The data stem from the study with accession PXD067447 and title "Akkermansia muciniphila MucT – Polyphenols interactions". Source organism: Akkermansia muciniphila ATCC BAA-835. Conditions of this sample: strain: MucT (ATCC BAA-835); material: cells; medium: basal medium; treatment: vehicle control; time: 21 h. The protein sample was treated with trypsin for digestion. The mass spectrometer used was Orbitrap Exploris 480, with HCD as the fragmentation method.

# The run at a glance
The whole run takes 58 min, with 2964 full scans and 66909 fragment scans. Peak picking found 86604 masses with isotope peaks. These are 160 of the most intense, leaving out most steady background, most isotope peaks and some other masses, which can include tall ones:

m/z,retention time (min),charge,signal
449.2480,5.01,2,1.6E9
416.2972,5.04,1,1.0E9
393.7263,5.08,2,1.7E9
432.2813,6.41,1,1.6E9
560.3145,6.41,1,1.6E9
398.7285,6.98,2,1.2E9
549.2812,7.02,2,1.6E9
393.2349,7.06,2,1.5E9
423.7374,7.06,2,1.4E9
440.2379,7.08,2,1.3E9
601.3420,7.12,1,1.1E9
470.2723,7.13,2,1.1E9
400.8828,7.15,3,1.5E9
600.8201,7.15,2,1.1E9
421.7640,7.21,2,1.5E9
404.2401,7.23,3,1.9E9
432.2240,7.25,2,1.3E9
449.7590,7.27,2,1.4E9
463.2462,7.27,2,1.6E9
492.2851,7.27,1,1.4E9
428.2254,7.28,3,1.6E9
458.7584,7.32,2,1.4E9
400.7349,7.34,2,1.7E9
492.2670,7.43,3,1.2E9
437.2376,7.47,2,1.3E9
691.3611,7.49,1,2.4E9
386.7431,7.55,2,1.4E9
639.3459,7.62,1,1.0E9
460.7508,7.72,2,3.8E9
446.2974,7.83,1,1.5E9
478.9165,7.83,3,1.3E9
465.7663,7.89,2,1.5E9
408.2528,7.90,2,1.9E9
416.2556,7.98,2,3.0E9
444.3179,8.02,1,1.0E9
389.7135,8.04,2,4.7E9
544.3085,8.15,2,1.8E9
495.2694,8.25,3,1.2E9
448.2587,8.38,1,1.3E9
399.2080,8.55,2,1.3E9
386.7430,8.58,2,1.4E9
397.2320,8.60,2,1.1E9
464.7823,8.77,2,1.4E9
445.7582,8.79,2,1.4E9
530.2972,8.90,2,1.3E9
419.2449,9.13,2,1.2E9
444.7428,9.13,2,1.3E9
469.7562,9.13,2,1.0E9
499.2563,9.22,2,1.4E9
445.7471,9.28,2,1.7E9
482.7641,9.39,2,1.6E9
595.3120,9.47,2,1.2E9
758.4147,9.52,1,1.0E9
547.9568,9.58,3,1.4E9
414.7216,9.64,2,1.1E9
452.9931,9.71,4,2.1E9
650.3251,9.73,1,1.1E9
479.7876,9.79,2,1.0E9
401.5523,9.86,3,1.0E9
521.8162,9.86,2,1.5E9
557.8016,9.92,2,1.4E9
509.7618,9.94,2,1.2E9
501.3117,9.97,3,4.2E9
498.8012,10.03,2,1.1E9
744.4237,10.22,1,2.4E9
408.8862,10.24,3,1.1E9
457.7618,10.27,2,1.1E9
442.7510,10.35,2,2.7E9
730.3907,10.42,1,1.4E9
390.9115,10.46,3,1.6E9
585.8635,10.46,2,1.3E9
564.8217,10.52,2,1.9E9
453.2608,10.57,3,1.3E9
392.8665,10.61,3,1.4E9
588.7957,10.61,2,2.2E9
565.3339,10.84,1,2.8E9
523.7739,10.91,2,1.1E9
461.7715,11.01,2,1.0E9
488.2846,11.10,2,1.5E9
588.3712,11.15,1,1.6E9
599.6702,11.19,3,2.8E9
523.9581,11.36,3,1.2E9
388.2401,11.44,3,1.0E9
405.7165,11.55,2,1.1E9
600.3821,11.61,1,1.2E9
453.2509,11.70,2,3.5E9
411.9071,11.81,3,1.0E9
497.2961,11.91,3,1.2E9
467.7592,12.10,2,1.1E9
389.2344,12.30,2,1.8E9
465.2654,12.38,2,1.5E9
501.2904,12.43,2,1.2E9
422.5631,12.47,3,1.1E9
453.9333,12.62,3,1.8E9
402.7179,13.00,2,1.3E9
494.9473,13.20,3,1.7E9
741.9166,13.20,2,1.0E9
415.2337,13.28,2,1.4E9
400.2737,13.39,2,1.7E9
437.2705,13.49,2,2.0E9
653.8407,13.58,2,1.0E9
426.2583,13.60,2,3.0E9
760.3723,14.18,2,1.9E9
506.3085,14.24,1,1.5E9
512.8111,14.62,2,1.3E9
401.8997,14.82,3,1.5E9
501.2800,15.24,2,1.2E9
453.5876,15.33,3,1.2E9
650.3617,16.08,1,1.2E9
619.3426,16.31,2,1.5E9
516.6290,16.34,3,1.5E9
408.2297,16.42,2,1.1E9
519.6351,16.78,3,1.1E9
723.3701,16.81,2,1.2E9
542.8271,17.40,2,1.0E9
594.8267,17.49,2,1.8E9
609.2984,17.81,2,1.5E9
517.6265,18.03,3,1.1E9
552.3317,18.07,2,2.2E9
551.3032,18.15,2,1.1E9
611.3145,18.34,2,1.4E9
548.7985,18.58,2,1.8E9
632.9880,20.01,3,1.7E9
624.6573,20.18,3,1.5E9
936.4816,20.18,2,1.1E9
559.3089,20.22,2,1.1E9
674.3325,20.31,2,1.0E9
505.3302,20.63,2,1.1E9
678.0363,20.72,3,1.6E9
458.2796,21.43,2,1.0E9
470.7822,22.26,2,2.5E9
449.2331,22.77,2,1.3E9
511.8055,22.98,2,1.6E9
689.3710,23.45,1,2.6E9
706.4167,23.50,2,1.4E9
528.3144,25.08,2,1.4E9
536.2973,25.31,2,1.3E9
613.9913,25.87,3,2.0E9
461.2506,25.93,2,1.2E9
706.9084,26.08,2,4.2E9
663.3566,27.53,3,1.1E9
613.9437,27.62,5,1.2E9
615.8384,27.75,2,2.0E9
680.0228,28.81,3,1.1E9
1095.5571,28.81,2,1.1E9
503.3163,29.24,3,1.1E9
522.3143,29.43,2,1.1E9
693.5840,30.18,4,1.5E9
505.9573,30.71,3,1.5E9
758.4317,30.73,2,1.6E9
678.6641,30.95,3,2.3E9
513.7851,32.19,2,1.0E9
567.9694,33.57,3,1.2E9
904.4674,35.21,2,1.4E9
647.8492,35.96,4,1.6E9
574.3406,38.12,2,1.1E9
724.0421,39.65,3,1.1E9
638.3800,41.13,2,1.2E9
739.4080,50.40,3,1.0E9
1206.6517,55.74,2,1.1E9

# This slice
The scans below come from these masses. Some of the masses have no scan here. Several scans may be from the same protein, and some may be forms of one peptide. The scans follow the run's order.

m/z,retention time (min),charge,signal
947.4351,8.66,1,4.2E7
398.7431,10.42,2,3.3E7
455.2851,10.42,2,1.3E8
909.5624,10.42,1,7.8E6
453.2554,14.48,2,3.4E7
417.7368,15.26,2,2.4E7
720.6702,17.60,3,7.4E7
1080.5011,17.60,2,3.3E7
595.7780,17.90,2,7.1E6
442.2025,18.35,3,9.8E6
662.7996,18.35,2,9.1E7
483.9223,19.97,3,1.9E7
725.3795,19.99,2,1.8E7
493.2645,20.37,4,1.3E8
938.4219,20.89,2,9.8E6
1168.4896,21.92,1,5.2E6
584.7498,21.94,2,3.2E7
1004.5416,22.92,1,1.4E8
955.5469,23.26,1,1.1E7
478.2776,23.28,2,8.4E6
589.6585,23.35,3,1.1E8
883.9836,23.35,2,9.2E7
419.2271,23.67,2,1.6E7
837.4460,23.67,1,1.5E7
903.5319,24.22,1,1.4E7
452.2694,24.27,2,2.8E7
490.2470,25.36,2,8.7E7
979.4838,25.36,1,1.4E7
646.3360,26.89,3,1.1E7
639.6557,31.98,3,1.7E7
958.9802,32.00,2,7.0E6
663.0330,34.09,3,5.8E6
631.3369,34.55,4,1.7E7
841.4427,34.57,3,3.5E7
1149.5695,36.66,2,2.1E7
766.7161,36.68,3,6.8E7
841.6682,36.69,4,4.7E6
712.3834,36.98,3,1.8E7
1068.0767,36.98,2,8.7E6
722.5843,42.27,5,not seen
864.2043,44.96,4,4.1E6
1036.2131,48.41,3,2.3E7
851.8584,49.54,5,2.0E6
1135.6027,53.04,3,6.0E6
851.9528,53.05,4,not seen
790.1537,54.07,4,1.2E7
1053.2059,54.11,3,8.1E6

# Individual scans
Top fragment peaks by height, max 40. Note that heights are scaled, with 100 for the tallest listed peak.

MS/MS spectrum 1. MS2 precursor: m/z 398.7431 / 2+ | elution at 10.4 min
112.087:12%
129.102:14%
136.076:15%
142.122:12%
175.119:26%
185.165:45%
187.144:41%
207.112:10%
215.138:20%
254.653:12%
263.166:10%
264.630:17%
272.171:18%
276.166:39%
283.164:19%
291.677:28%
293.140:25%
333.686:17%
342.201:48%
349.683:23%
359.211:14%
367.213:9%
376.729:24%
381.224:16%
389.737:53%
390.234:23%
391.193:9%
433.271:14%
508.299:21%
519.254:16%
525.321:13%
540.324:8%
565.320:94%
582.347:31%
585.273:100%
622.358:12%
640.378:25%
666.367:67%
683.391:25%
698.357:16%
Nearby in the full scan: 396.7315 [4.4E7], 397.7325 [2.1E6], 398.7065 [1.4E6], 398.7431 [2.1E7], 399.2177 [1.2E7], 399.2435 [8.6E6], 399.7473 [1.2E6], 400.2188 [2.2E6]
Peak annotations: 175.119: y1, 272.171: y2, 263.166: y4++, 582.347: y5, 291.677: y5++, 683.391: y6, 342.201: y6++, 215.138: b2, 508.299: y4-NH3, 254.653: y4-NH3++, 565.320: y5-NH3, 283.164: y5-NH3++, 666.367: y6-NH3, 333.686: y6-NH3++, 187.144: a2, 389.737: parent-H2O++, 390.234: parent-NH3++, 112.087: immonium R-NH3
Match: LTGPRPR (0.98)
Source protein: PDZ/DHR/GLGF domain protein (Amuc_0175, B2ULX5)

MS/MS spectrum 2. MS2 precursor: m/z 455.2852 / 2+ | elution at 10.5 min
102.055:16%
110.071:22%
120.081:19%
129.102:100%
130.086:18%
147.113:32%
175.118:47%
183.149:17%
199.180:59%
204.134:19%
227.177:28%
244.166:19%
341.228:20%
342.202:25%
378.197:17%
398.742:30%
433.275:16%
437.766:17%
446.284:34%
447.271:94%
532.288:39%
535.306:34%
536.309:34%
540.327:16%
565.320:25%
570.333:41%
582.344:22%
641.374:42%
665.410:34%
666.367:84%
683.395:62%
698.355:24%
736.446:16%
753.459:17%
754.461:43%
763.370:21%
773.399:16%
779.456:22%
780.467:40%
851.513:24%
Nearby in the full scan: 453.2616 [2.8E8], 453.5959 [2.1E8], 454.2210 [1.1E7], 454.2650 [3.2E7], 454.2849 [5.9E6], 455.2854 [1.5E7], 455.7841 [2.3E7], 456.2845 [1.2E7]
Relative to scan 1, this peptide measures about 113.08 Da heavier. The two peak together, so the shorter may have broken off the longer in the ion source. Shared peaks include that scan's y1, y5, y6 and y6++.
Peak annotations: 175.118: y1, 582.344: y5, 683.395: y6, 342.202: y6++, 398.742: y7++, 227.177: b2, 565.320: y5-NH3, 666.367: y6-NH3, 779.456: y7-NH3, 199.180: a2, 446.284: parent-H2O++
Match: LLTGPRPR (0.99)
Source protein: PDZ/DHR/GLGF domain protein (Amuc_0175, B2ULX5)

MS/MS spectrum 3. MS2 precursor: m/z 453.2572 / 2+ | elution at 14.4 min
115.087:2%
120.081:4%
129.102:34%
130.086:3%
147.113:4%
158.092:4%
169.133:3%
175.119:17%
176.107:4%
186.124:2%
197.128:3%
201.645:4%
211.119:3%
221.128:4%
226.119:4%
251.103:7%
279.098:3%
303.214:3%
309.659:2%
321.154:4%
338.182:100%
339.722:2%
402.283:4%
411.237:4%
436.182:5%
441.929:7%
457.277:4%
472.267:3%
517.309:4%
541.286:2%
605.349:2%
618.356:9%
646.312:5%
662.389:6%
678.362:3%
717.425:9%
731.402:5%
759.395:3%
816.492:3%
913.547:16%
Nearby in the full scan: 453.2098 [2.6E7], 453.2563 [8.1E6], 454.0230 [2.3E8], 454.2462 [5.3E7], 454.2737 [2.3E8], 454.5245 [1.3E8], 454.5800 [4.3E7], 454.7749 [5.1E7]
Peak annotations: 147.113: y1, 678.362: y5, 472.267: b4, 646.312: b5, 759.395: b6, 129.102: y1-H2O, 130.086: y1-NH3, 211.119: b2-NH3, 731.402: a6, 120.081: immonium F
Match: ARPFC[Propionamide]LK (0.40)
Source protein: Glutamate--tRNA ligase (gltX, B2UN91), if the peptide is right

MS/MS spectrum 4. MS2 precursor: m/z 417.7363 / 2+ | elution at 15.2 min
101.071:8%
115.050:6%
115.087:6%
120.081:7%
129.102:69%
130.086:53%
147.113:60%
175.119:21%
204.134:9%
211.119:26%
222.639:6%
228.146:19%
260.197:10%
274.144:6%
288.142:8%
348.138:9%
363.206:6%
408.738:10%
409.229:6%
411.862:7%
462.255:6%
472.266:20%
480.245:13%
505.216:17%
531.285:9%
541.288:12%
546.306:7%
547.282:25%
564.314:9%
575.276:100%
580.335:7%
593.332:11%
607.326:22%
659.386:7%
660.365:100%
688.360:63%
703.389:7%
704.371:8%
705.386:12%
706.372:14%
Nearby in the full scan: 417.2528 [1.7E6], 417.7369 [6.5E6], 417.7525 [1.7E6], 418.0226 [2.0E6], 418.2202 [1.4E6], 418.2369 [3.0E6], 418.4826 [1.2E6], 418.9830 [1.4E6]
Peak annotations: 147.113: y1, 260.197: y2, 363.206: y3, 607.326: y5, 228.146: b2, 472.266: b4, 575.276: b5, 288.142: b5++, 688.360: b6, 129.102: y1-H2O, 130.086: y1-NH3, 211.119: b2-NH3, 547.282: a5, 660.365: a6, 348.138: PFC internal, 120.081: immonium F
Match: ARPFCLK (0.95)
Source protein: Glutamate--tRNA ligase (gltX, B2UN91)

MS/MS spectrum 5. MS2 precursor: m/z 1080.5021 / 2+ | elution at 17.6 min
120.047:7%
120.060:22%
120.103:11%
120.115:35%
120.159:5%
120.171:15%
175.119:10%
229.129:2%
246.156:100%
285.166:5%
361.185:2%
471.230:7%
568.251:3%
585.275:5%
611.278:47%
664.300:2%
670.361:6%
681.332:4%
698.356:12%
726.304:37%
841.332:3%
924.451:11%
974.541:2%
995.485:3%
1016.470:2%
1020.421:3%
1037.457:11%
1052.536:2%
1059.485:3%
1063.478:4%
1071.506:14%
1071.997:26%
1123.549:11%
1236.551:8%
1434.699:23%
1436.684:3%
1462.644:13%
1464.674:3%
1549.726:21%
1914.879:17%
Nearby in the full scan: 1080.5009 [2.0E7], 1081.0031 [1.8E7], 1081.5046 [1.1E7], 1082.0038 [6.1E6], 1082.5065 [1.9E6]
Peak annotations: 175.119: y1, 246.156: y2, 361.185: y3, 611.278: y5, 726.304: y6, 841.332: y7, 1037.457: y9, 1236.551: y11, 1462.644: y13, 1016.470: y18++, 285.166: b3, 471.230: b5, 585.275: b6, 698.356: b7, 924.451: b9, 995.485: b10, 1123.549: b11, 1434.699: b14, 1549.726: b15, 229.129: y2-NH3, 1020.421: y9-NH3, 568.251: b6-NH3, 681.332: b7-NH3, 670.361: a7, 1071.506: parent-H2O++, 1071.997: parent-NH3++
Match: AGRGENIPEAQPVDDSYDAR (0.99)
Source protein: PDZ/DHR/GLGF domain protein (Amuc_0175, B2ULX5)

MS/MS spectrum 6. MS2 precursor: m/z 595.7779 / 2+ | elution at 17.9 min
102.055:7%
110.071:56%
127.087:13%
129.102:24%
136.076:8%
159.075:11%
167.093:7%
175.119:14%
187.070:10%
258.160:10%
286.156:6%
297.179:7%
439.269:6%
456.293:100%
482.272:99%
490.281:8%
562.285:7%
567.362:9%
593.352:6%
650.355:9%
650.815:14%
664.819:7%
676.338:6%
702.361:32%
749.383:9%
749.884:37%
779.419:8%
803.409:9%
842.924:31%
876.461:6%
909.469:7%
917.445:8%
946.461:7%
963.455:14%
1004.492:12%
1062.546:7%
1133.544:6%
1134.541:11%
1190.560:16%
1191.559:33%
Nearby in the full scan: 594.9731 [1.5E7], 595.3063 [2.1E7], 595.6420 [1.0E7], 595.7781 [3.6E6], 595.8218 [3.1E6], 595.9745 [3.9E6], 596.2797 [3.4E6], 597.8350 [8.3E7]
Peak annotations: 175.119: y1, 490.281: y4, 702.361: y6, 803.409: y7, 917.445: y8, 1004.492: y9, 187.070: b2, 159.075: a2
Match: DASNTPDMAIR (0.90)
Source protein: Glutamate--tRNA ligase (gltX, B2UN91)
Likely also present: VWYRQAAEEGHPLAR/3 at m/z 594.97, with 286.156: b2, 456.293: y4, 593.352: y5, 779.419: y7, 1133.544: b9, 1190.560: b10

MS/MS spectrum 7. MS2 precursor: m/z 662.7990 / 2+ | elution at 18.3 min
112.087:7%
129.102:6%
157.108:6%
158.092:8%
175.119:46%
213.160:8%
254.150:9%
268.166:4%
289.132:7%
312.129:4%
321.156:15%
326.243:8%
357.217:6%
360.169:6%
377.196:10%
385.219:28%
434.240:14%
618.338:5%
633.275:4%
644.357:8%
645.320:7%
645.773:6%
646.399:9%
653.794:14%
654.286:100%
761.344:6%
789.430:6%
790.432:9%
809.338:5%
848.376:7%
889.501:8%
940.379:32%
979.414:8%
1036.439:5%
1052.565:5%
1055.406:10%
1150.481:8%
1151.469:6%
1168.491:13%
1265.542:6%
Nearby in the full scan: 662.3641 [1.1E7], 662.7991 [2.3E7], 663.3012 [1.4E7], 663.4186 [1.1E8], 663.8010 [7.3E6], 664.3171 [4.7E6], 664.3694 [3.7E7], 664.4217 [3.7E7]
Peak annotations: 175.119: y1, 809.338: y7, 940.379: y8, 1055.406: y9, 1168.491: y10, 385.219: b3, 761.344: b6, 848.376: b7, 979.414: b8, 1036.439: b9, 1150.481: b10, 157.108: y1-H2O, 158.092: y1-NH3, 1151.469: y10-NH3, 653.794: parent-H2O++, 654.286: parent-NH3++, 112.087: immonium R-NH3
Match: RLDMMNSMGNR (0.99)
Source protein: PDZ/DHR/GLGF domain protein (Amuc_0175, B2ULX5)

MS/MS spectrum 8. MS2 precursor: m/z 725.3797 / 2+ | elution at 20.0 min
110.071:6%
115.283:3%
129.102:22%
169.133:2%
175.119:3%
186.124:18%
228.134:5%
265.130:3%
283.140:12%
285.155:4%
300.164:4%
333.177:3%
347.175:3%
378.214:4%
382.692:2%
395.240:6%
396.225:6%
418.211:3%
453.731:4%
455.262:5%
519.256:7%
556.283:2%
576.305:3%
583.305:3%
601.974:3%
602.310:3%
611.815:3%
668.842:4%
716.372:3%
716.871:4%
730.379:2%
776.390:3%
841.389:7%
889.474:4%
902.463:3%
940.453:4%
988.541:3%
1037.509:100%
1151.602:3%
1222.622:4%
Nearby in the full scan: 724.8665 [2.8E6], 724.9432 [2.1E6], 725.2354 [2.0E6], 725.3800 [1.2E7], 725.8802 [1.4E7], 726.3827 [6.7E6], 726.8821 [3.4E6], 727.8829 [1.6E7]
Peak annotations: 175.119: y1, 841.389: y7, 940.453: y8, 1037.509: y9, 519.256: y9++, 583.305: y10++, 1222.622: y11, 611.815: y11++, 668.842: y12++, 228.134: b2, 285.155: b3, 395.240: b4-H2O, 396.225: b4-NH3, 716.372: parent-H2O++, 716.871: parent-NH3++, 186.124: GK internal, 300.164: NGK internal
Match: LNGKPVDGMYSIR (0.99)
Source protein: PDZ/DHR/GLGF domain protein (Amuc_0175, B2ULX5)

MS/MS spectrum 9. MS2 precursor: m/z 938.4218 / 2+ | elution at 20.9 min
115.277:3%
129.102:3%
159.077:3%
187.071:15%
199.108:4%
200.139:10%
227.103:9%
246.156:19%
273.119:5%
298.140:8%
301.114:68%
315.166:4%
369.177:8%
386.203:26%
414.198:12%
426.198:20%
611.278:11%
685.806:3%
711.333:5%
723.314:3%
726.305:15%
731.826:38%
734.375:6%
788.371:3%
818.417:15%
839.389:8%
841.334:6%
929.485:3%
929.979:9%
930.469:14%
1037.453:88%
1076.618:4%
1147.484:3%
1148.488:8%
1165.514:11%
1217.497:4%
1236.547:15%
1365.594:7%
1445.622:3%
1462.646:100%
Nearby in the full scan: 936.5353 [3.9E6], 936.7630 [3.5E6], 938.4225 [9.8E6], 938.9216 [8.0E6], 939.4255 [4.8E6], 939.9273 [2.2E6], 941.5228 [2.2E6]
Against scan 5, this peptide measures about 284.16 Da lighter. The peaks in common include scan 5's y2, y5, y6, y7, y9, y11 and y13. Moved by the same mass: that scan's b5 to 187.071 (b2 here), b6 to 301.114 (b3 here), b7 to 414.198 (b4 here), b10 to 711.333 (b7 here), b11 to 839.389 (b8 here).
Peak annotations: 246.156: y2, 611.278: y5, 726.305: y6, 841.334: y7, 1037.453: y9, 1165.514: y10, 1236.547: y11, 1365.594: y12, 1462.646: y13, 731.826: y13++, 788.371: y14++, 187.071: b2, 301.114: b3, 414.198: b4, 711.333: b7, 839.389: b8, 1148.488: y10-NH3, 1445.622: y13-NH3, 723.314: y13-NH3++, 159.077: a2, 273.119: a3, 386.203: a4, 199.108: PE-CO internal, 227.103: PE internal, 298.140: PEA internal, 426.198: PEAQ internal
Match: GENIPEAQPVDDSYDAR (0.99)
Source protein: PDZ/DHR/GLGF domain protein (Amuc_0175, B2ULX5)

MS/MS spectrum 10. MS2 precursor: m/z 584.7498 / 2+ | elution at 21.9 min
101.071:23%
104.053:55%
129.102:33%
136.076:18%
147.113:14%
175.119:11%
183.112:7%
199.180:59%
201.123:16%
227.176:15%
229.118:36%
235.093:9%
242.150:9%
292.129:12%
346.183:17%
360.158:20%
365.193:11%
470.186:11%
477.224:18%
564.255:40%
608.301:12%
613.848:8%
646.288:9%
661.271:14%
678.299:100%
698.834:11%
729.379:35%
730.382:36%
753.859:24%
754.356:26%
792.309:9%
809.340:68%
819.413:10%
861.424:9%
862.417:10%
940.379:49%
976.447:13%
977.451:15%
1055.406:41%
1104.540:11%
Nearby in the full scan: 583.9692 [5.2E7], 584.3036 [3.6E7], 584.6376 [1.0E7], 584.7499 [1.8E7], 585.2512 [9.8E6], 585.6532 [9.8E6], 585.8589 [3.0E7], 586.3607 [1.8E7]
Against scan 7, this peptide measures about 156.10 Da lighter. Shared peaks include scan 7's y1, y7, y8 and y9. Moved by the same mass: scan 7's b3 to 229.118 (b2 here).
Peak annotations: 175.119: y1, 346.183: y3, 477.224: y4, 564.255: y5, 678.299: y6, 809.340: y7, 940.379: y8, 1055.406: y9, 229.118: b2, 360.158: b3, 661.271: y6-NH3, 792.309: y7-NH3, 201.123: a2, 104.053: immonium M
Match: LDMMNSMGNR (0.99)
Source protein: PDZ/DHR/GLGF domain protein (Amuc_0175, B2ULX5)

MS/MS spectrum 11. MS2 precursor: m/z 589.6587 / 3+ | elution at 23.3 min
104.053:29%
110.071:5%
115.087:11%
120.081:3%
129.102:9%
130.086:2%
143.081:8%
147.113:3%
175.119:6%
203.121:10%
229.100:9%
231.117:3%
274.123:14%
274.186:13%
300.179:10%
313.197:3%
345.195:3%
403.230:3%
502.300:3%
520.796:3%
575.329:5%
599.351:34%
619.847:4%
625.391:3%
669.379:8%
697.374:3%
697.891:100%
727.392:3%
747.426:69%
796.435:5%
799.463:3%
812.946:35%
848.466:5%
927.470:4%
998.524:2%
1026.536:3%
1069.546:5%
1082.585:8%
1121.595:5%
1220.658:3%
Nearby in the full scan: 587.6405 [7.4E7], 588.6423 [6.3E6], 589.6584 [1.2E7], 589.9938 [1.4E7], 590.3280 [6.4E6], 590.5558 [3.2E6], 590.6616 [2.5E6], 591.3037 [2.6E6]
Peak annotations: 175.119: y1, 274.186: y2, 403.230: y3, 502.300: y4, 599.351: y5, 300.179: y5++, 799.463: y7, 1082.585: y10, 619.847: y11++, 669.379: y12++, 697.891: y13++, 747.426: y14++, 812.946: y15++, 848.466: y16++, 143.081: b2, 274.123: b3, 1069.546: b11, 115.087: a2, 203.121: MV-CO internal, 231.117: MV internal, 313.197: GVR internal, 104.053: immonium M
Match: AAMVGVRPGETVPVEVR (0.99)
Source protein: PDZ/DHR/GLGF domain protein (Amuc_0175, B2ULX5)

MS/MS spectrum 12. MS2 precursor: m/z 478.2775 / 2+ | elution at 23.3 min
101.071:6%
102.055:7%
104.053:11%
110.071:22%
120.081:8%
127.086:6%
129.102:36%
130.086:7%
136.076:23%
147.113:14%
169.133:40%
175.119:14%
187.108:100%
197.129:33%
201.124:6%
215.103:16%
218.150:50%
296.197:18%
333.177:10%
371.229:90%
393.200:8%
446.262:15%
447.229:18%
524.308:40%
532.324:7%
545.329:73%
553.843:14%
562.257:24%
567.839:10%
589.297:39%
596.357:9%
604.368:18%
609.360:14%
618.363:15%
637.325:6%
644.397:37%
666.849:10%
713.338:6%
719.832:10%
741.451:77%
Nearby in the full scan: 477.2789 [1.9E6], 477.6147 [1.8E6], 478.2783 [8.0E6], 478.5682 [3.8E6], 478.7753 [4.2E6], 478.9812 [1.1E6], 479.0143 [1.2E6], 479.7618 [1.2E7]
Peak annotations: 147.113: y1, 218.150: y2, 333.177: y3, 446.262: y4, 545.329: y5, 644.397: y6, 741.451: y7, 371.229: y7++, 215.103: b2, 129.102: y1-H2O, 130.086: y1-NH3, 201.124: y2-NH3, 187.108: a2, 169.133: VP-CO internal, 197.129: VP internal, 296.197: VPV internal, 524.308: PVVLD internal
Match: DVPVVLDAK (0.99)
Source protein: Orotidine-5'-phosphate decarboxylase (Amuc_1223, B2URG3)

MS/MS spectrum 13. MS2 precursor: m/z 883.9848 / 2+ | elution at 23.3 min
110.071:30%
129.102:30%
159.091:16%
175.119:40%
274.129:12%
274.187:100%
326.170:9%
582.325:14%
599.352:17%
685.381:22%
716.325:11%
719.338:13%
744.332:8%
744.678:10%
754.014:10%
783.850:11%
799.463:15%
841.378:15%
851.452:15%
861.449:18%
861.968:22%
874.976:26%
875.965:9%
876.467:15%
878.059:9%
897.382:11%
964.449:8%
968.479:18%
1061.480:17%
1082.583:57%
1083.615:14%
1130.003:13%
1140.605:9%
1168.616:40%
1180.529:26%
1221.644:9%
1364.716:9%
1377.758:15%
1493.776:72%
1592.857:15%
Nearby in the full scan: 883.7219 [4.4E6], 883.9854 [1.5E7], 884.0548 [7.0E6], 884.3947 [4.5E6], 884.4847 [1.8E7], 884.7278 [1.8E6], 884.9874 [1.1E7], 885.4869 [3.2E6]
The same neutral mass as scan 11, in a different charge state and at about the same time. Shared peaks include that scan's y1, y2, y5, y7 and y10.
Peak annotations: 175.119: y1, 274.187: y2, 599.352: y5, 799.463: y7, 1082.583: y10, 685.381: b7, 1168.616: b12, 1364.716: b14, 1493.776: b15, 1592.857: b16, 582.325: y5-NH3, 1221.644: y11-NH3, 1377.758: y13-NH3, 874.976: parent-H2O++, 326.170: PVE internal
Match: AAMVGVRPGETVPVEVR (0.90)
Source protein: PDZ/DHR/GLGF domain protein (Amuc_0175, B2ULX5)

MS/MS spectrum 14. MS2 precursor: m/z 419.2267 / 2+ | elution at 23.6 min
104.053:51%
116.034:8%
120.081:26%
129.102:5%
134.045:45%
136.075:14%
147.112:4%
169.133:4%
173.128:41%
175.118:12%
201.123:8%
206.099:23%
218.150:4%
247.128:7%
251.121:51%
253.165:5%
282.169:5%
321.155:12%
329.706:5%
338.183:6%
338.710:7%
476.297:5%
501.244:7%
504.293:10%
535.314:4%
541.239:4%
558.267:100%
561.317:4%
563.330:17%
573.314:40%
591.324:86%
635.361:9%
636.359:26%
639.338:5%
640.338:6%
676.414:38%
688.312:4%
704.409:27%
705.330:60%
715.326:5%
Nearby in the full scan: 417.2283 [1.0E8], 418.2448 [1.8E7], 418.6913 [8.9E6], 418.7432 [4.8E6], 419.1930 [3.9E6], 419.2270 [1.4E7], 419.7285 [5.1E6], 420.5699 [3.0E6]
Peak annotations: 134.045: y1, 247.128: y2, 504.293: b4, 591.324: b5, 704.409: b6, 116.034: y1-H2O, 253.165: b2-NH3, 573.314: b5-H2O, 476.297: a4, 563.330: a5, 676.414: a6, 120.081: immonium F
Match: IRSFSLD (0.90)
Source protein: Glutamate--tRNA ligase (gltX, B2UN91)

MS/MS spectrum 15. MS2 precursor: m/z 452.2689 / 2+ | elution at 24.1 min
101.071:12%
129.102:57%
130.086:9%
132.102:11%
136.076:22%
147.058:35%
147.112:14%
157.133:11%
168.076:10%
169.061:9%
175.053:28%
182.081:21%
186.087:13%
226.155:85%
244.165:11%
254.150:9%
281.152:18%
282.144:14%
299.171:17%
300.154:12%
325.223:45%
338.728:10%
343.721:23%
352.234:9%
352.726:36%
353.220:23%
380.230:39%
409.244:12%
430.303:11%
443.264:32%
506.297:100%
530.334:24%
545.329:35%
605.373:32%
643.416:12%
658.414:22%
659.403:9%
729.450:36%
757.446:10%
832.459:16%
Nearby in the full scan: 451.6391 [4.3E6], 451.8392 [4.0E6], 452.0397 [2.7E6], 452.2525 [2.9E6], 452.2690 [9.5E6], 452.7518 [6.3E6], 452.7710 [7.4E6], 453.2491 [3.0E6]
Peak annotations: 182.081: y1, 281.152: y2, 409.244: y3, 506.297: y4, 186.087: b2, 299.171: b3, 168.076: b2-H2O, 169.061: b2-NH3, 282.144: b3-NH3, 380.230: b4-H2O, 352.726: b7-H2O++, 353.220: b7-NH3++, 101.071: a1, 443.264: parent-H2O++, 226.155: PK internal, 325.223: VPK internal, 136.076: immonium Y
Match: QGLVPKVY (0.99)
Source protein: PDZ/DHR/GLGF domain protein (Amuc_0175, B2ULX5)
Likely also present: ACAIDLAVK/2 at m/z 452.25, with 147.112: y1, 175.053: b2, 430.303: y4, 545.329: y5, 658.414: y6, 729.450: y7, 832.459: y8

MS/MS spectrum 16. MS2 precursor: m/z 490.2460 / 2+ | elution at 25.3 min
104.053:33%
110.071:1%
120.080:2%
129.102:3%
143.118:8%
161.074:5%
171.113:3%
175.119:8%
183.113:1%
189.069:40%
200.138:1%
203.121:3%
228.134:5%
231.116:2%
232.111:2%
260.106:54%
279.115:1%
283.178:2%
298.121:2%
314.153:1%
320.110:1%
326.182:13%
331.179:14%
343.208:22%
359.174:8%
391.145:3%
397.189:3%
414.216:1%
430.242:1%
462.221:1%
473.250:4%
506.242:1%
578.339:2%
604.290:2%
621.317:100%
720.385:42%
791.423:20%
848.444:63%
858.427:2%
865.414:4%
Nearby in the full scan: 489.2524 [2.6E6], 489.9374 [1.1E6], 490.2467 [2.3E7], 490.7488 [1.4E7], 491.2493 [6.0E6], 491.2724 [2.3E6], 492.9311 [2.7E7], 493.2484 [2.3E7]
Peak annotations: 175.119: y1, 343.208: y3, 621.317: y5, 720.385: y6, 791.423: y7, 848.444: y8, 189.069: b2, 260.106: b3, 359.174: b4, 326.182: y3-NH3, 473.250: y4-NH3, 604.290: y5-NH3, 161.074: a2, 232.111: a3, 331.179: a4, 143.118: AV-CO internal, 171.113: AV internal, 203.121: VM-CO internal, 228.134: GAV internal, 231.116: VM internal, 279.115: MF internal, 104.053: immonium M, 120.080: immonium F
Match: MGAVMFPAR (0.99)
Source protein: Glutamate--tRNA ligase (gltX, B2UN91)

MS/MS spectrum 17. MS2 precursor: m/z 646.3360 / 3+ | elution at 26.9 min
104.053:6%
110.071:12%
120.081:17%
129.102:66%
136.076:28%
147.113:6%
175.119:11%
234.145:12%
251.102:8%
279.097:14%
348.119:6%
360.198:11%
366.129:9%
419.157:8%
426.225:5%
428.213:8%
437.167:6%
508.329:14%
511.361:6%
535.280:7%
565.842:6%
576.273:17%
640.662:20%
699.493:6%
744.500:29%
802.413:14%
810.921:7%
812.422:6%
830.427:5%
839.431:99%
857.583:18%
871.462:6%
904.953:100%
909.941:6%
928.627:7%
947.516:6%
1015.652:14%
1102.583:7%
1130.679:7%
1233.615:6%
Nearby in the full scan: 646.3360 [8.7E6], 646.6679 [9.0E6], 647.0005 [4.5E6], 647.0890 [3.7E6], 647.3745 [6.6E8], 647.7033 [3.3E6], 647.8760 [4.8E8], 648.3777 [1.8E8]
Peak annotations: 175.119: y1, 360.198: y3, 576.273: y5, 810.921: y14++, 839.431: y15++, 904.953: y16++, 802.413: y14-NH3++, 830.427: y15-H2O++, 640.662: parent-NH3+++, 104.053: immonium M, 120.081: immonium F
Match: KMGGTFILRIEDTDNAR (0.90)
Source protein: Glutamate--tRNA ligase (gltX, B2UN91)

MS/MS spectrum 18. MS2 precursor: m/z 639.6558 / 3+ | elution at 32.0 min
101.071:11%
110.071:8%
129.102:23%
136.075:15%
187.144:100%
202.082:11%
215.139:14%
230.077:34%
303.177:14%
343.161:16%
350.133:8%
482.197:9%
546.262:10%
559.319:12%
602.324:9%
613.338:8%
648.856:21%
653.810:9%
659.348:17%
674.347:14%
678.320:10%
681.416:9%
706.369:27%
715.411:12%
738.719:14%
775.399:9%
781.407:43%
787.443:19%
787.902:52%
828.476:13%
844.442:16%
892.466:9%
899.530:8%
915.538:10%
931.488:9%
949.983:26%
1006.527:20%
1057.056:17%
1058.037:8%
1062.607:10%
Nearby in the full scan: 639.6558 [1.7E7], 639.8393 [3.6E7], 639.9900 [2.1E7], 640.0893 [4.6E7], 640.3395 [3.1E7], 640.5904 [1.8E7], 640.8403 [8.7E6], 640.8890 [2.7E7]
Peak annotations: 303.177: y3, 546.262: y5, 659.348: y6, 787.443: y7, 915.538: y8, 1062.607: y9, 613.338: y10++, 648.856: y11++, 706.369: y12++, 787.902: y13++, 844.442: y14++, 230.077: b2, 343.161: b3, 202.082: a2, 350.133: YDA internal, 101.071: immonium Q, 136.075: immonium Y
Match: NDIYDAYFKKLQDAGR (0.99)
Source protein: Glutamate--tRNA ligase (gltX, B2UN91)

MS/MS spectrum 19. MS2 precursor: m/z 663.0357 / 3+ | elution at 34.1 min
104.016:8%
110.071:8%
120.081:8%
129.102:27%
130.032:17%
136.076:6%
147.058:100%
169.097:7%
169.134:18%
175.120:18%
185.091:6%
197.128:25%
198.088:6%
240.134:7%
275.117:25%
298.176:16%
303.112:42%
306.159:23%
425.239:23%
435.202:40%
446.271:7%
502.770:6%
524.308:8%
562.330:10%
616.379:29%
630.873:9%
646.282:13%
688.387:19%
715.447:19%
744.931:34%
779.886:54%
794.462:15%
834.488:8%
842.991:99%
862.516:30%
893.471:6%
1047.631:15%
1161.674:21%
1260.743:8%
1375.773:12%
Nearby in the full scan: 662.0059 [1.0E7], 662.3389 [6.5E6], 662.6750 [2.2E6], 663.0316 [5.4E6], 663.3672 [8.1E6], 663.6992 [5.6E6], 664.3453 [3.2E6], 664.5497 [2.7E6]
Peak annotations: 175.120: y1, 446.271: y4, 616.379: y6, 715.447: y7, 862.516: y8, 1047.631: y10, 1161.674: y11, 1260.743: y12, 630.873: y12++, 1375.773: y13, 688.387: y13++, 744.931: y14++, 794.462: y15++, 842.991: y16++, 562.330: y16+++, 303.112: b3, 275.117: a3, 169.134: PV-CO internal, 197.128: PV internal, 425.239: PVID internal, 524.308: PVIDV internal, 120.081: immonium F
Match: AGC[Propionamide]PVIDVNGKFVGLALSR (0.70)
Source protein: PDZ/DHR/GLGF domain protein (Amuc_0175, B2ULX5), if the peptide is right

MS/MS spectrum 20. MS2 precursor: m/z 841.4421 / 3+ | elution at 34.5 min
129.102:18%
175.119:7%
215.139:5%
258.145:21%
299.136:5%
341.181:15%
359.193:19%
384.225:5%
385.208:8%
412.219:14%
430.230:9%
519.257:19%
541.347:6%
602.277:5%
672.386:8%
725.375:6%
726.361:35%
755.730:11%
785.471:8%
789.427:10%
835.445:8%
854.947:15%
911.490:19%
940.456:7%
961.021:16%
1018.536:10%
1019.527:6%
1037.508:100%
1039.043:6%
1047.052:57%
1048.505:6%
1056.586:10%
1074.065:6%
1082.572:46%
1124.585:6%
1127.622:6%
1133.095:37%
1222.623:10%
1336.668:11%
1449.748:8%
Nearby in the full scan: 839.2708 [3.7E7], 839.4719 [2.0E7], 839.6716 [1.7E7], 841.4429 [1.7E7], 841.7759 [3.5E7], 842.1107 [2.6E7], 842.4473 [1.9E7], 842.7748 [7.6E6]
Against scan 8, this peptide measures about 1072.56 Da heavier. The peaks in common include that scan's y1, y8, y9, y9++ and y11.
Peak annotations: 175.119: y1, 726.361: y6, 940.456: y8, 1037.508: y9, 519.257: y9++, 1222.623: y11, 1336.668: y12, 1449.748: y13, 725.375: y13++, 789.427: y14++, 854.947: y15++, 911.490: y16++, 961.021: y17++, 1018.536: y18++, 1047.052: y19++, 1082.572: y20++, 1133.095: y21++, 755.730: y21+++, 258.145: b3, 359.193: b4, 430.230: b5, 602.277: b7, 1124.585: y21-NH3++, 341.181: b4-H2O, 412.219: b5-H2O, 835.445: parent-H2O+++, 215.139: LT internal, 385.208: GDVL internal
Match: SGLTAGDVLMKLNGKPVDGMYSIR (0.99)
Source protein: PDZ/DHR/GLGF domain protein (Amuc_0175, B2ULX5)

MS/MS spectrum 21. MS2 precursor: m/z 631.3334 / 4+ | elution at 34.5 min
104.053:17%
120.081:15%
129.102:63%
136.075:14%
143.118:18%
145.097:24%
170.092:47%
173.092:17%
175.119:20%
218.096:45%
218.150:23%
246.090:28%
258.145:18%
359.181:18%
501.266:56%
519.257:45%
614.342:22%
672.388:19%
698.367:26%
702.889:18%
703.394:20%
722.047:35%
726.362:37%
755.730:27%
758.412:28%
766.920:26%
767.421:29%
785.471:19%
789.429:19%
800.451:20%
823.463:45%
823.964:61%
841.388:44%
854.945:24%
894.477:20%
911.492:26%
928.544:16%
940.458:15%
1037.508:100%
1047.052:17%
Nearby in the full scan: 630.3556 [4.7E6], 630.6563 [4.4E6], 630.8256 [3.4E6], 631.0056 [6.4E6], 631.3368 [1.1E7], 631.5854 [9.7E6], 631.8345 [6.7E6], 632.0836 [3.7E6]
Same neutral mass as scan 20, in a different charge state and at about the same time. The peaks in common include that scan's y8, y9, y9++, y14++, y15++, y16++, y19++ and y21+++.
Peak annotations: 175.119: y1, 726.362: y6, 841.388: y7, 940.458: y8, 1037.508: y9, 519.257: y9++, 789.429: y14++, 854.945: y15++, 911.492: y16++, 1047.052: y19++, 698.367: y19+++, 722.047: y20+++, 755.730: y21+++, 258.145: b3, 145.097: TA-CO internal, 173.092: TA internal, 104.053: immonium M, 136.075: immonium Y
Match: SGLTAGDVLMKLNGKPVDGMYSIR (0.90)
Source protein: PDZ/DHR/GLGF domain protein (Amuc_0175, B2ULX5)

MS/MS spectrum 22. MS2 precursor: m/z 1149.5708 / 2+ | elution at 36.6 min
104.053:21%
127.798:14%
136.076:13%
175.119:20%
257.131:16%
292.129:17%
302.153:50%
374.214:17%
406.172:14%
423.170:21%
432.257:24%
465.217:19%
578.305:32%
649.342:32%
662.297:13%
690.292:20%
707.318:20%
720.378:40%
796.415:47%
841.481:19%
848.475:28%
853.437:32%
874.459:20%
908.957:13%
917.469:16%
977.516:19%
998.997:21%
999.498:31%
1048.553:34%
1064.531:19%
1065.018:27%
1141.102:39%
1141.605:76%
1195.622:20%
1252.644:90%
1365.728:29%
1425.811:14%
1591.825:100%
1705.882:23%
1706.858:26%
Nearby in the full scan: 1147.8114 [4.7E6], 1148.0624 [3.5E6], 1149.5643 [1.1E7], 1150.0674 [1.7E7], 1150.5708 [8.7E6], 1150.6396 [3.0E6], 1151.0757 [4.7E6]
Peak annotations: 175.119: y1, 374.214: y3, 578.305: y5, 649.342: y6, 720.378: y7, 848.475: y8, 977.516: y9, 1048.553: y10, 1195.622: y11, 1252.644: y12, 1365.728: y13, 1591.825: y15, 796.415: y15++, 853.437: y16++, 917.469: y17++, 998.997: y18++, 302.153: b3, 465.217: b4, 707.318: b6, 908.957: y17-NH3++, 690.292: b6-NH3, 292.129: YQ internal, 406.172: YQN internal, 423.170: MYQ internal, 104.053: immonium M, 136.076: immonium Y, 999.498: y18++ isotope
Match: GIMYQNPELGFAEKAAGFAQR (0.99)
Source protein: Orotidine-5'-phosphate decarboxylase (Amuc_1223, B2URG3)

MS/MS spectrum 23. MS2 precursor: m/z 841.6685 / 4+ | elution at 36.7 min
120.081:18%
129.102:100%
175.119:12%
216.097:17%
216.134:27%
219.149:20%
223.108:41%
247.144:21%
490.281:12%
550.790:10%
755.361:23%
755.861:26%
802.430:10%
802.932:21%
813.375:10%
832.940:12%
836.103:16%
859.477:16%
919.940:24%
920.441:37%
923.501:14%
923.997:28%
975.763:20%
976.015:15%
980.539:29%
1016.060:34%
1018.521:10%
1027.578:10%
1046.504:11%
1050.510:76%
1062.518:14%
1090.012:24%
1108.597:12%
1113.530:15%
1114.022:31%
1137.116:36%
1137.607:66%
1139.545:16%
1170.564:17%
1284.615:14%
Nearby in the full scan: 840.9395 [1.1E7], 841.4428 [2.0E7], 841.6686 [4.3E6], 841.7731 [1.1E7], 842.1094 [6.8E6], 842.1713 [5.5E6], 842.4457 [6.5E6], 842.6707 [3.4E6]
Peak annotations: 175.119: y1, 490.281: y4, 755.361: y13++, 919.940: y16++, 1113.530: y20++, 216.134: b2, 920.441: b25+++, 120.081: immonium F, 755.861: y13++ isotope
Match: SKPVTFHDLICGNITIDYRDASNTPDMAIR (0.60)
Source protein: Glutamate--tRNA ligase (gltX, B2UN91), if the peptide is right

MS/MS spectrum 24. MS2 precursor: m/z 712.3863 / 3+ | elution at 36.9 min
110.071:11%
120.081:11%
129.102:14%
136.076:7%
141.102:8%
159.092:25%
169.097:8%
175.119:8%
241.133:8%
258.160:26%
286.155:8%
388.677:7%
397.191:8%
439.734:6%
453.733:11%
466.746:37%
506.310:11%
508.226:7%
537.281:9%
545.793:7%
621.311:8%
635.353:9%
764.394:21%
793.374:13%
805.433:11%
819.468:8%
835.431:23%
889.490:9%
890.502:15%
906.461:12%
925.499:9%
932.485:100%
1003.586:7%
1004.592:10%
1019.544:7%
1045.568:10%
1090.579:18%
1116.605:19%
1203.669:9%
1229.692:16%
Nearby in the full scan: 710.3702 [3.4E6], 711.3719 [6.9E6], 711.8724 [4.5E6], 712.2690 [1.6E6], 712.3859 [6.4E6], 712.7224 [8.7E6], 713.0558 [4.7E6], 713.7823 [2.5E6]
Peak annotations: 175.119: y1, 506.310: y4, 635.353: y5, 764.394: y6, 835.431: y7, 932.485: y8, 466.746: y8++, 1045.568: y9, 1116.605: y10, 1229.692: y11, 925.499: y16++, 286.155: b2, 793.374: b6, 397.191: b6++, 906.461: b7, 453.733: b7++, 1019.544: b8, 1090.579: b9, 545.793: b9++, 1203.669: b10, 388.677: b6-NH3++, 537.281: b9-NH3++, 258.160: a2, 141.102: PA-CO internal, 169.097: PA internal, 508.226: NQQH internal, 110.071: immonium H, 120.081: immonium F, 159.092: immonium W
Match: WVNQQHIIALPAEEFALR (0.99)
Source protein: Glutamate--tRNA ligase (gltX, B2UN91)

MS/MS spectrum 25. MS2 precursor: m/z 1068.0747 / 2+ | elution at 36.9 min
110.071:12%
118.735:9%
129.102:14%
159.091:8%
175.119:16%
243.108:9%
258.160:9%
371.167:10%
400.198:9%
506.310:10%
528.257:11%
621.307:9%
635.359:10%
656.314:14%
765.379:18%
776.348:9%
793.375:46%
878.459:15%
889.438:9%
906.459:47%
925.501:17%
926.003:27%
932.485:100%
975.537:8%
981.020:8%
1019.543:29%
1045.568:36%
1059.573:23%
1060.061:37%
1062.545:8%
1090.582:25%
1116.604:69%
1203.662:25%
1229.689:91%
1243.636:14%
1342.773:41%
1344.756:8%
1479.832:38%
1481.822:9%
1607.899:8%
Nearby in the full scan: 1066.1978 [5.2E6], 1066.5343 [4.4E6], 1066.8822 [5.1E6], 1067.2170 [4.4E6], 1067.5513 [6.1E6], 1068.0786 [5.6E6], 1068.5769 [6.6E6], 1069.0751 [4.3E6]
Same neutral mass as scan 24, at another charge and at about the same time. Recurring here: scan 24's b10, y1, y4, y8, y9, y10, y11 and y16++.
Peak annotations: 175.119: y1, 506.310: y4, 932.485: y8, 1045.568: y9, 1116.604: y10, 1229.689: y11, 1342.773: y12, 1479.832: y13, 1607.899: y14, 925.501: y16++, 400.198: b3, 528.257: b4, 656.314: b5, 793.375: b6, 906.459: b7, 1019.543: b8, 1090.582: b9, 1203.662: b10, 981.020: b17++, 776.348: b6-NH3, 889.438: b7-NH3, 258.160: a2, 765.379: a6, 878.459: a7, 243.108: NQ internal, 371.167: NQQ internal, 110.071: immonium H, 159.091: immonium W, 926.003: y16++ isotope
Match: WVNQQHIIALPAEEFALR (0.99)
Source protein: Glutamate--tRNA ligase (gltX, B2UN91)

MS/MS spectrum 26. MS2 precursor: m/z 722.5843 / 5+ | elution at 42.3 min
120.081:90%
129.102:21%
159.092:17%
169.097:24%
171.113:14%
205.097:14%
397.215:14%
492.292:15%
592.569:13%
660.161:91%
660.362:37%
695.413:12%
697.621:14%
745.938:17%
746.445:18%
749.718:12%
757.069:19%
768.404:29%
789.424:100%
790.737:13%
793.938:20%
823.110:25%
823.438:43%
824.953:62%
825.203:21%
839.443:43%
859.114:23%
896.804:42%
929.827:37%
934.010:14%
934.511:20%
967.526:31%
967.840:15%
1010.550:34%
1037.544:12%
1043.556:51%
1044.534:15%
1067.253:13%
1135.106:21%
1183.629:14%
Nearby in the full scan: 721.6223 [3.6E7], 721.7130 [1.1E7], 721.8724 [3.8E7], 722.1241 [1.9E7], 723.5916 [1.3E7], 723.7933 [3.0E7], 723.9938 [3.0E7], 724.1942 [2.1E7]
Peak annotations: 397.215: y7++, 793.938: y14++, 1135.106: y20++, 757.069: y20+++, 1183.629: y21++, 789.424: y21+++, 823.110: y22+++, 492.292: b4, 768.404: b6, 839.443: b7, 120.081: immonium F, 823.438: y22+++ isotope
Match: HIQLFEAFGVTPPVFAHMPLILNQDGSKMSKR (0.90)
Source protein: Glutamate--tRNA ligase (gltX, B2UN91)

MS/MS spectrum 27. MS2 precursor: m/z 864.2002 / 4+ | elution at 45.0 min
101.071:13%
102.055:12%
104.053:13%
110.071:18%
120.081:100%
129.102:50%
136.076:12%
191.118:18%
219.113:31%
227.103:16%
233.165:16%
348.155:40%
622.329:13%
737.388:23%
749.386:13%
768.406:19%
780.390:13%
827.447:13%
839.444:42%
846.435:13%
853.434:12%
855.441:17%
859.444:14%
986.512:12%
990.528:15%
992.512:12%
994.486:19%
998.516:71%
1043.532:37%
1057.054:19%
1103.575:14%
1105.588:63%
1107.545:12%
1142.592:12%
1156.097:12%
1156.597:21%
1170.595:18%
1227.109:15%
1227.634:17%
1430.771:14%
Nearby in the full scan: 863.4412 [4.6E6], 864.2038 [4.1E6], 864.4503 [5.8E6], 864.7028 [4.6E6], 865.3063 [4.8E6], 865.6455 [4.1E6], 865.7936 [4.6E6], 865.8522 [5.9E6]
Peak annotations: 1107.545: y10, 1430.771: y13, 1057.054: y19++, 1105.588: y20++, 737.388: y20+++, 1156.097: y21++, 768.406: b6, 839.444: b7, 986.512: b8, 1043.532: b9, 1142.592: b10, 622.329: b11++, 129.102: y1-H2O, 859.444: parent-H2O++++, 191.118: AF-CO internal, 219.113: AF internal, 348.155: FEA internal, 101.071: immonium Q, 102.055: immonium E, 104.053: immonium M, 110.071: immonium H, 120.081: immonium F, 1156.597: y21++ isotope
Match: HIQLFEAFGVTPPVFAHMPLILNQDGSKMSK at M+1 (0.90)
Source protein: Glutamate--tRNA ligase (gltX, B2UN91)

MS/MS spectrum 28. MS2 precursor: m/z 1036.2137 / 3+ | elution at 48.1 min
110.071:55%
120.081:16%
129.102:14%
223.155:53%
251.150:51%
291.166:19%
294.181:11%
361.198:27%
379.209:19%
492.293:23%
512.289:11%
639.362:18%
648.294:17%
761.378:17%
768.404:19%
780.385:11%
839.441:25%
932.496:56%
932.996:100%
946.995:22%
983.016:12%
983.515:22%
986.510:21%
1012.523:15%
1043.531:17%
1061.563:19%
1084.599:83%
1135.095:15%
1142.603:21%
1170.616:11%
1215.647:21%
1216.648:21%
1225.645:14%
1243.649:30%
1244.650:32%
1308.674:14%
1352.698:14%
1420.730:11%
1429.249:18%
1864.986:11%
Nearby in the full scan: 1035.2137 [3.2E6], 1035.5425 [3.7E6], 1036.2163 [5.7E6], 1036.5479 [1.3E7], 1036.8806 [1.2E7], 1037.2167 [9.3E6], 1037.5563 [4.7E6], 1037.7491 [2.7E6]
Against scan 26, the neutral mass is about 502.27 Da lighter. Recurring here: scan 26's b4, b6 and b7. Moved by the same mass, divided by the ion's charge: scan 26's y21++ to 932.496 (y17++ here).
Peak annotations: 291.166: y3, 648.294: y6, 761.378: y7, 1084.599: y10, 1215.647: y11, 1352.698: y12, 932.496: y17++, 983.016: y18++, 251.150: b2, 379.209: b3, 492.293: b4, 639.362: b5, 768.404: b6, 839.441: b7, 986.510: b8, 1043.531: b9, 1142.603: b10, 1243.649: b11, 129.102: y1-H2O, 361.198: b3-H2O, 1225.645: b11-H2O, 1420.730: b13-NH3, 223.155: a2, 294.181: PPV internal, 512.289: PPVFA internal, 110.071: immonium H, 120.081: immonium F, 932.996: y17++ isotope, 983.515: y18++ isotope, 1216.648: y11 isotope, 1244.650: b11 isotope
Match: HIQLFEAFGVTPPVFAHMPLILNQDGSK (0.99)
Source protein: Glutamate--tRNA ligase (gltX, B2UN91)

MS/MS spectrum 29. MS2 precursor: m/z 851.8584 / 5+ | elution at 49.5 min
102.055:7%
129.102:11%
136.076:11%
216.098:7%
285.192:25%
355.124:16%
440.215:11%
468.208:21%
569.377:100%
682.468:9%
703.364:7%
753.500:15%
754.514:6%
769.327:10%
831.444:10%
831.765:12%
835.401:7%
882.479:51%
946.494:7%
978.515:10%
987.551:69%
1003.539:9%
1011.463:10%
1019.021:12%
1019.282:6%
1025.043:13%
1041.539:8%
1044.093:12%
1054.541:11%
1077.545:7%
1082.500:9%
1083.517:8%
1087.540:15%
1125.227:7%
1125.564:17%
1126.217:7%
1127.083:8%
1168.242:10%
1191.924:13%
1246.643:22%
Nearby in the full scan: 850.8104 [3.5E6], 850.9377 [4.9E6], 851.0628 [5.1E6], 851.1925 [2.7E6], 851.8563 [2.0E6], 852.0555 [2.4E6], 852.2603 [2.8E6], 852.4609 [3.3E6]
Peak annotations: 569.377: y5, 285.192: y5++, 682.468: y6, 753.500: y7, 882.479: y16++, 1025.043: y19++, 216.098: b2, 946.494: b18++, 1054.541: b20++, 703.364: b20+++, 1246.643: b24++, 1087.540: b31+++, 1125.227: b32+++, 1168.242: b33+++, 1191.924: b34+++, 102.055: immonium E, 1125.564: b32+++ isotope
Match: SQSFTDKLAARIKETGSALCVGLDPRPGMDDLEAIPALLR (0.90)
Source protein: Orotidine-5'-phosphate decarboxylase (Amuc_1223, B2URG3)

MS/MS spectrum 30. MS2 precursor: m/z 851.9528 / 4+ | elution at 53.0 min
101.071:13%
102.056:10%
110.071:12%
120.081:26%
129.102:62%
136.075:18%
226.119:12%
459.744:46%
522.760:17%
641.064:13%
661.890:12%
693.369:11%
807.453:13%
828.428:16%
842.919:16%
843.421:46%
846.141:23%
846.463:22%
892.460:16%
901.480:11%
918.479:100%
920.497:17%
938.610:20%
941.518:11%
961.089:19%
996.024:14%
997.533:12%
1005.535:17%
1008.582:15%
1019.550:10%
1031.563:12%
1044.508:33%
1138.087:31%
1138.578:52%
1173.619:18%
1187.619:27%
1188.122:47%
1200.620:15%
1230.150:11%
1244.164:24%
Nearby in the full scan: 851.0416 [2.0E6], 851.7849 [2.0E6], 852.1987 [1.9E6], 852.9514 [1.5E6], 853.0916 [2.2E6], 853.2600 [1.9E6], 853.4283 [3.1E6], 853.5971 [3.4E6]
Peak annotations: 693.369: y5, 918.479: y7, 459.744: y7++, 1031.563: y8, 1200.620: y20++, 892.460: b8, 1005.535: b9, 1138.087: b20++, 1187.619: b21++, 1244.164: b22++, 101.071: a2, 102.056: immonium E, 136.075: immonium Y, 1138.578: b20++ isotope, 1188.122: b21++ isotope
Match: AGRTETYILPSWICRELVEGVLPQVQQYR (0.60)
Source protein: PDZ/DHR/GLGF domain protein (Amuc_0175, B2ULX5), if the peptide is right

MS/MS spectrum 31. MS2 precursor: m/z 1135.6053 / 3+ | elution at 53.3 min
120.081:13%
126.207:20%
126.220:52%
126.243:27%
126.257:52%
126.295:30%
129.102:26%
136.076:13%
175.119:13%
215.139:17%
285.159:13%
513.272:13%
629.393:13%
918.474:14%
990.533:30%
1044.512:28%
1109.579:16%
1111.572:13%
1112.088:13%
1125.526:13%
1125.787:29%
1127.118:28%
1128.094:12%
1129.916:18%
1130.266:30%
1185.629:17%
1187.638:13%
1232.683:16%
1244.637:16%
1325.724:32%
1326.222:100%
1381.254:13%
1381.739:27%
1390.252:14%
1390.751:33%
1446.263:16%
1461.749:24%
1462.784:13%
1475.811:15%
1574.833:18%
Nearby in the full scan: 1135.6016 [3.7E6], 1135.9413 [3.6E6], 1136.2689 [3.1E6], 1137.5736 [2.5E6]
Peak annotations: 175.119: y1, 918.474: y7, 1187.638: y10, 1109.579: b19++, 1461.749: b26-NH3++, 1129.916: parent-NH3+++, 136.076: immonium Y
Match: AGRTETYILPSWICRELVEGVLPQVQQYR (0.60)
Source protein: PDZ/DHR/GLGF domain protein (Amuc_0175, B2ULX5), if the peptide is right

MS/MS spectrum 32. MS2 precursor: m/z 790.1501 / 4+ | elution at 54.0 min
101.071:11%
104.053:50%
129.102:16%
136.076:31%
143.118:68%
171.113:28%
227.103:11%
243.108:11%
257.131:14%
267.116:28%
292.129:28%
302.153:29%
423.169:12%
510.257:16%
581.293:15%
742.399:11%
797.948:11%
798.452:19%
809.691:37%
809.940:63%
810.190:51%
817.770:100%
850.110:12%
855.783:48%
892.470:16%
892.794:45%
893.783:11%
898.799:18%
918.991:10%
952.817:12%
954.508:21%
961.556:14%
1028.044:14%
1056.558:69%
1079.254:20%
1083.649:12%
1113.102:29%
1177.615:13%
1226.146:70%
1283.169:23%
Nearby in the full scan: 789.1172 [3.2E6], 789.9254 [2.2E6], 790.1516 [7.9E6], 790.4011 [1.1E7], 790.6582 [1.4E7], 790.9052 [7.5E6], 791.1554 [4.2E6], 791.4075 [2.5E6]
Compared with scan 22, the neutral mass is about 859.44 Da heavier. The peaks in common include scan 22's b3. Moved by the same mass, divided by the ion's charge: that scan's y15++ to 1226.146 (y22++ here), y16++ to 1283.169 (y23++ here).
Peak annotations: 918.991: y16++, 954.508: y17++, 1028.044: y18++, 1056.558: y19++, 1113.102: y20++, 742.399: y20+++, 1177.615: y21++, 1226.146: y22++, 817.770: y22+++, 1283.169: y23++, 855.783: y23+++, 952.817: y25+++, 171.113: b2, 302.153: b3, 143.118: a2, 227.103: PE internal, 243.108: QN internal, 292.129: YQ internal, 423.169: MYQ internal, 101.071: immonium Q, 104.053: immonium M, 136.076: immonium Y
Match: GIMYQNPELGFAEKAAGFAQRIREALNY (0.90)
Source protein: Orotidine-5'-phosphate decarboxylase (Amuc_1223, B2URG3)

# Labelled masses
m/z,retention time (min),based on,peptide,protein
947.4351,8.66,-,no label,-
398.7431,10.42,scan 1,LTGPRPR,PDZ/DHR/GLGF domain protein (B2ULX5)
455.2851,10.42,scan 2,LLTGPRPR,PDZ/DHR/GLGF domain protein (B2ULX5)
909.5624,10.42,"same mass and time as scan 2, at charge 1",LLTGPRPR,PDZ/DHR/GLGF domain protein (B2ULX5)
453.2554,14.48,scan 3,ARPFC[Propionamide]LK (only a guess),"gltX, if the peptide is right"
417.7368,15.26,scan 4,ARPFCLK,gltX
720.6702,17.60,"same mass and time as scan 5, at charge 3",AGRGENIPEAQPVDDSYDAR,PDZ/DHR/GLGF domain protein (B2ULX5)
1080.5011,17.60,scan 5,AGRGENIPEAQPVDDSYDAR,PDZ/DHR/GLGF domain protein (B2ULX5)
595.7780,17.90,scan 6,DASNTPDMAIR,gltX
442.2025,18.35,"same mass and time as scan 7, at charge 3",RLDMMNSMGNR,PDZ/DHR/GLGF domain protein (B2ULX5)
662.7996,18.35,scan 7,RLDMMNSMGNR,PDZ/DHR/GLGF domain protein (B2ULX5)
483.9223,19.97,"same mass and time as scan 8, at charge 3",LNGKPVDGMYSIR,PDZ/DHR/GLGF domain protein (B2ULX5)
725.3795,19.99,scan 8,LNGKPVDGMYSIR,PDZ/DHR/GLGF domain protein (B2ULX5)
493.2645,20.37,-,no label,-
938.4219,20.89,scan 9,GENIPEAQPVDDSYDAR,PDZ/DHR/GLGF domain protein (B2ULX5)
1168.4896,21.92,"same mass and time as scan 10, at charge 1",LDMMNSMGNR,PDZ/DHR/GLGF domain protein (B2ULX5)
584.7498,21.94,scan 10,LDMMNSMGNR,PDZ/DHR/GLGF domain protein (B2ULX5)
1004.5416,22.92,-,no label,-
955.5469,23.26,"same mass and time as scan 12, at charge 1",DVPVVLDAK,Orotidine-5'-phosphate decarboxylase (B2URG3)
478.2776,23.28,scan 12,DVPVVLDAK,Orotidine-5'-phosphate decarboxylase (B2URG3)
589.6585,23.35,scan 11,AAMVGVRPGETVPVEVR,PDZ/DHR/GLGF domain protein (B2ULX5)
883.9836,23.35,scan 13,AAMVGVRPGETVPVEVR,PDZ/DHR/GLGF domain protein (B2ULX5)
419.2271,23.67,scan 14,IRSFSLD,gltX
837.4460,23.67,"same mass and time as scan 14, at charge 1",IRSFSLD,gltX
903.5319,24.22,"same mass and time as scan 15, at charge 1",QGLVPKVY,PDZ/DHR/GLGF domain protein (B2ULX5)
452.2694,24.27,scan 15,QGLVPKVY,PDZ/DHR/GLGF domain protein (B2ULX5)
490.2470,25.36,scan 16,MGAVMFPAR,gltX
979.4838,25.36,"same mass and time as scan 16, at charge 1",MGAVMFPAR,gltX
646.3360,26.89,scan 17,KMGGTFILRIEDTDNAR,gltX
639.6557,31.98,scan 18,NDIYDAYFKKLQDAGR,gltX
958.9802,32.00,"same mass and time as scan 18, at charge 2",NDIYDAYFKKLQDAGR,gltX
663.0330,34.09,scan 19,AGC[Propionamide]PVIDVNGKFVGLALSR (uncertain),"PDZ/DHR/GLGF domain protein (B2ULX5), if the peptide is right"
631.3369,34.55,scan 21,SGLTAGDVLMKLNGKPVDGMYSIR,PDZ/DHR/GLGF domain protein (B2ULX5)
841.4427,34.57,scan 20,SGLTAGDVLMKLNGKPVDGMYSIR,PDZ/DHR/GLGF domain protein (B2ULX5)
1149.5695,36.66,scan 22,GIMYQNPELGFAEKAAGFAQR,Orotidine-5'-phosphate decarboxylase (B2URG3)
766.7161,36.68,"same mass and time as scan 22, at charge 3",GIMYQNPELGFAEKAAGFAQR,Orotidine-5'-phosphate decarboxylase (B2URG3)
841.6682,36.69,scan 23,SKPVTFHDLICGNITIDYRDASNTPDMAIR (uncertain),"gltX, if the peptide is right"
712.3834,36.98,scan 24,WVNQQHIIALPAEEFALR,gltX
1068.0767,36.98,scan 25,WVNQQHIIALPAEEFALR,gltX
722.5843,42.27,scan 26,HIQLFEAFGVTPPVFAHMPLILNQDGSKMSKR,gltX
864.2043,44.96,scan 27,HIQLFEAFGVTPPVFAHMPLILNQDGSKMSK at M+1,gltX
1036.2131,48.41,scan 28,HIQLFEAFGVTPPVFAHMPLILNQDGSK,gltX
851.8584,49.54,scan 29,SQSFTDKLAARIKETGSALCVGLDPRPGMDDLEAIPALLR,Orotidine-5'-phosphate decarboxylase (B2URG3)
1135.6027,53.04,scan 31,AGRTETYILPSWICRELVEGVLPQVQQYR (uncertain),"PDZ/DHR/GLGF domain protein (B2ULX5), if the peptide is right"
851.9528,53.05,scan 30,AGRTETYILPSWICRELVEGVLPQVQQYR (uncertain),"PDZ/DHR/GLGF domain protein (B2ULX5), if the peptide is right"
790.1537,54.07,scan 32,GIMYQNPELGFAEKAAGFAQRIREALNY,Orotidine-5'-phosphate decarboxylase (B2URG3)
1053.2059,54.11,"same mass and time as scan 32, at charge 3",GIMYQNPELGFAEKAAGFAQRIREALNY,Orotidine-5'-phosphate decarboxylase (B2URG3)

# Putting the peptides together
- Scans 1, 2, 5, 7, 8, 9, 10, 11, 13, 15, 20 and 21: 10 peptides of PDZ/DHR/GLGF domain protein (Amuc_0175, B2ULX5). These scans cover residues 202-242, 252-259, 267-277, 348-367 and 383-390 of its 390 residues. Scans 19, 30 and 31 may belong here too.
- Scans 4, 6, 14, 16, 17, 18, 24, 25, 26, 27 and 28: 10 peptides of Glutamate--tRNA ligase (gltX, B2UN91). These scans cover residues 33-49, 88-103, 137-147, 184-215, 280-304, 391-399 and 427-433 of its 433 residues. Scans 3 and 23 may belong here too.
- Scans 12, 22, 29 and 32: 4 peptides of Orotidine-5'-phosphate decarboxylase (Amuc_1223, B2URG3). These scans cover residues 5-44, 85-93 and 237-264 of its 264 residues.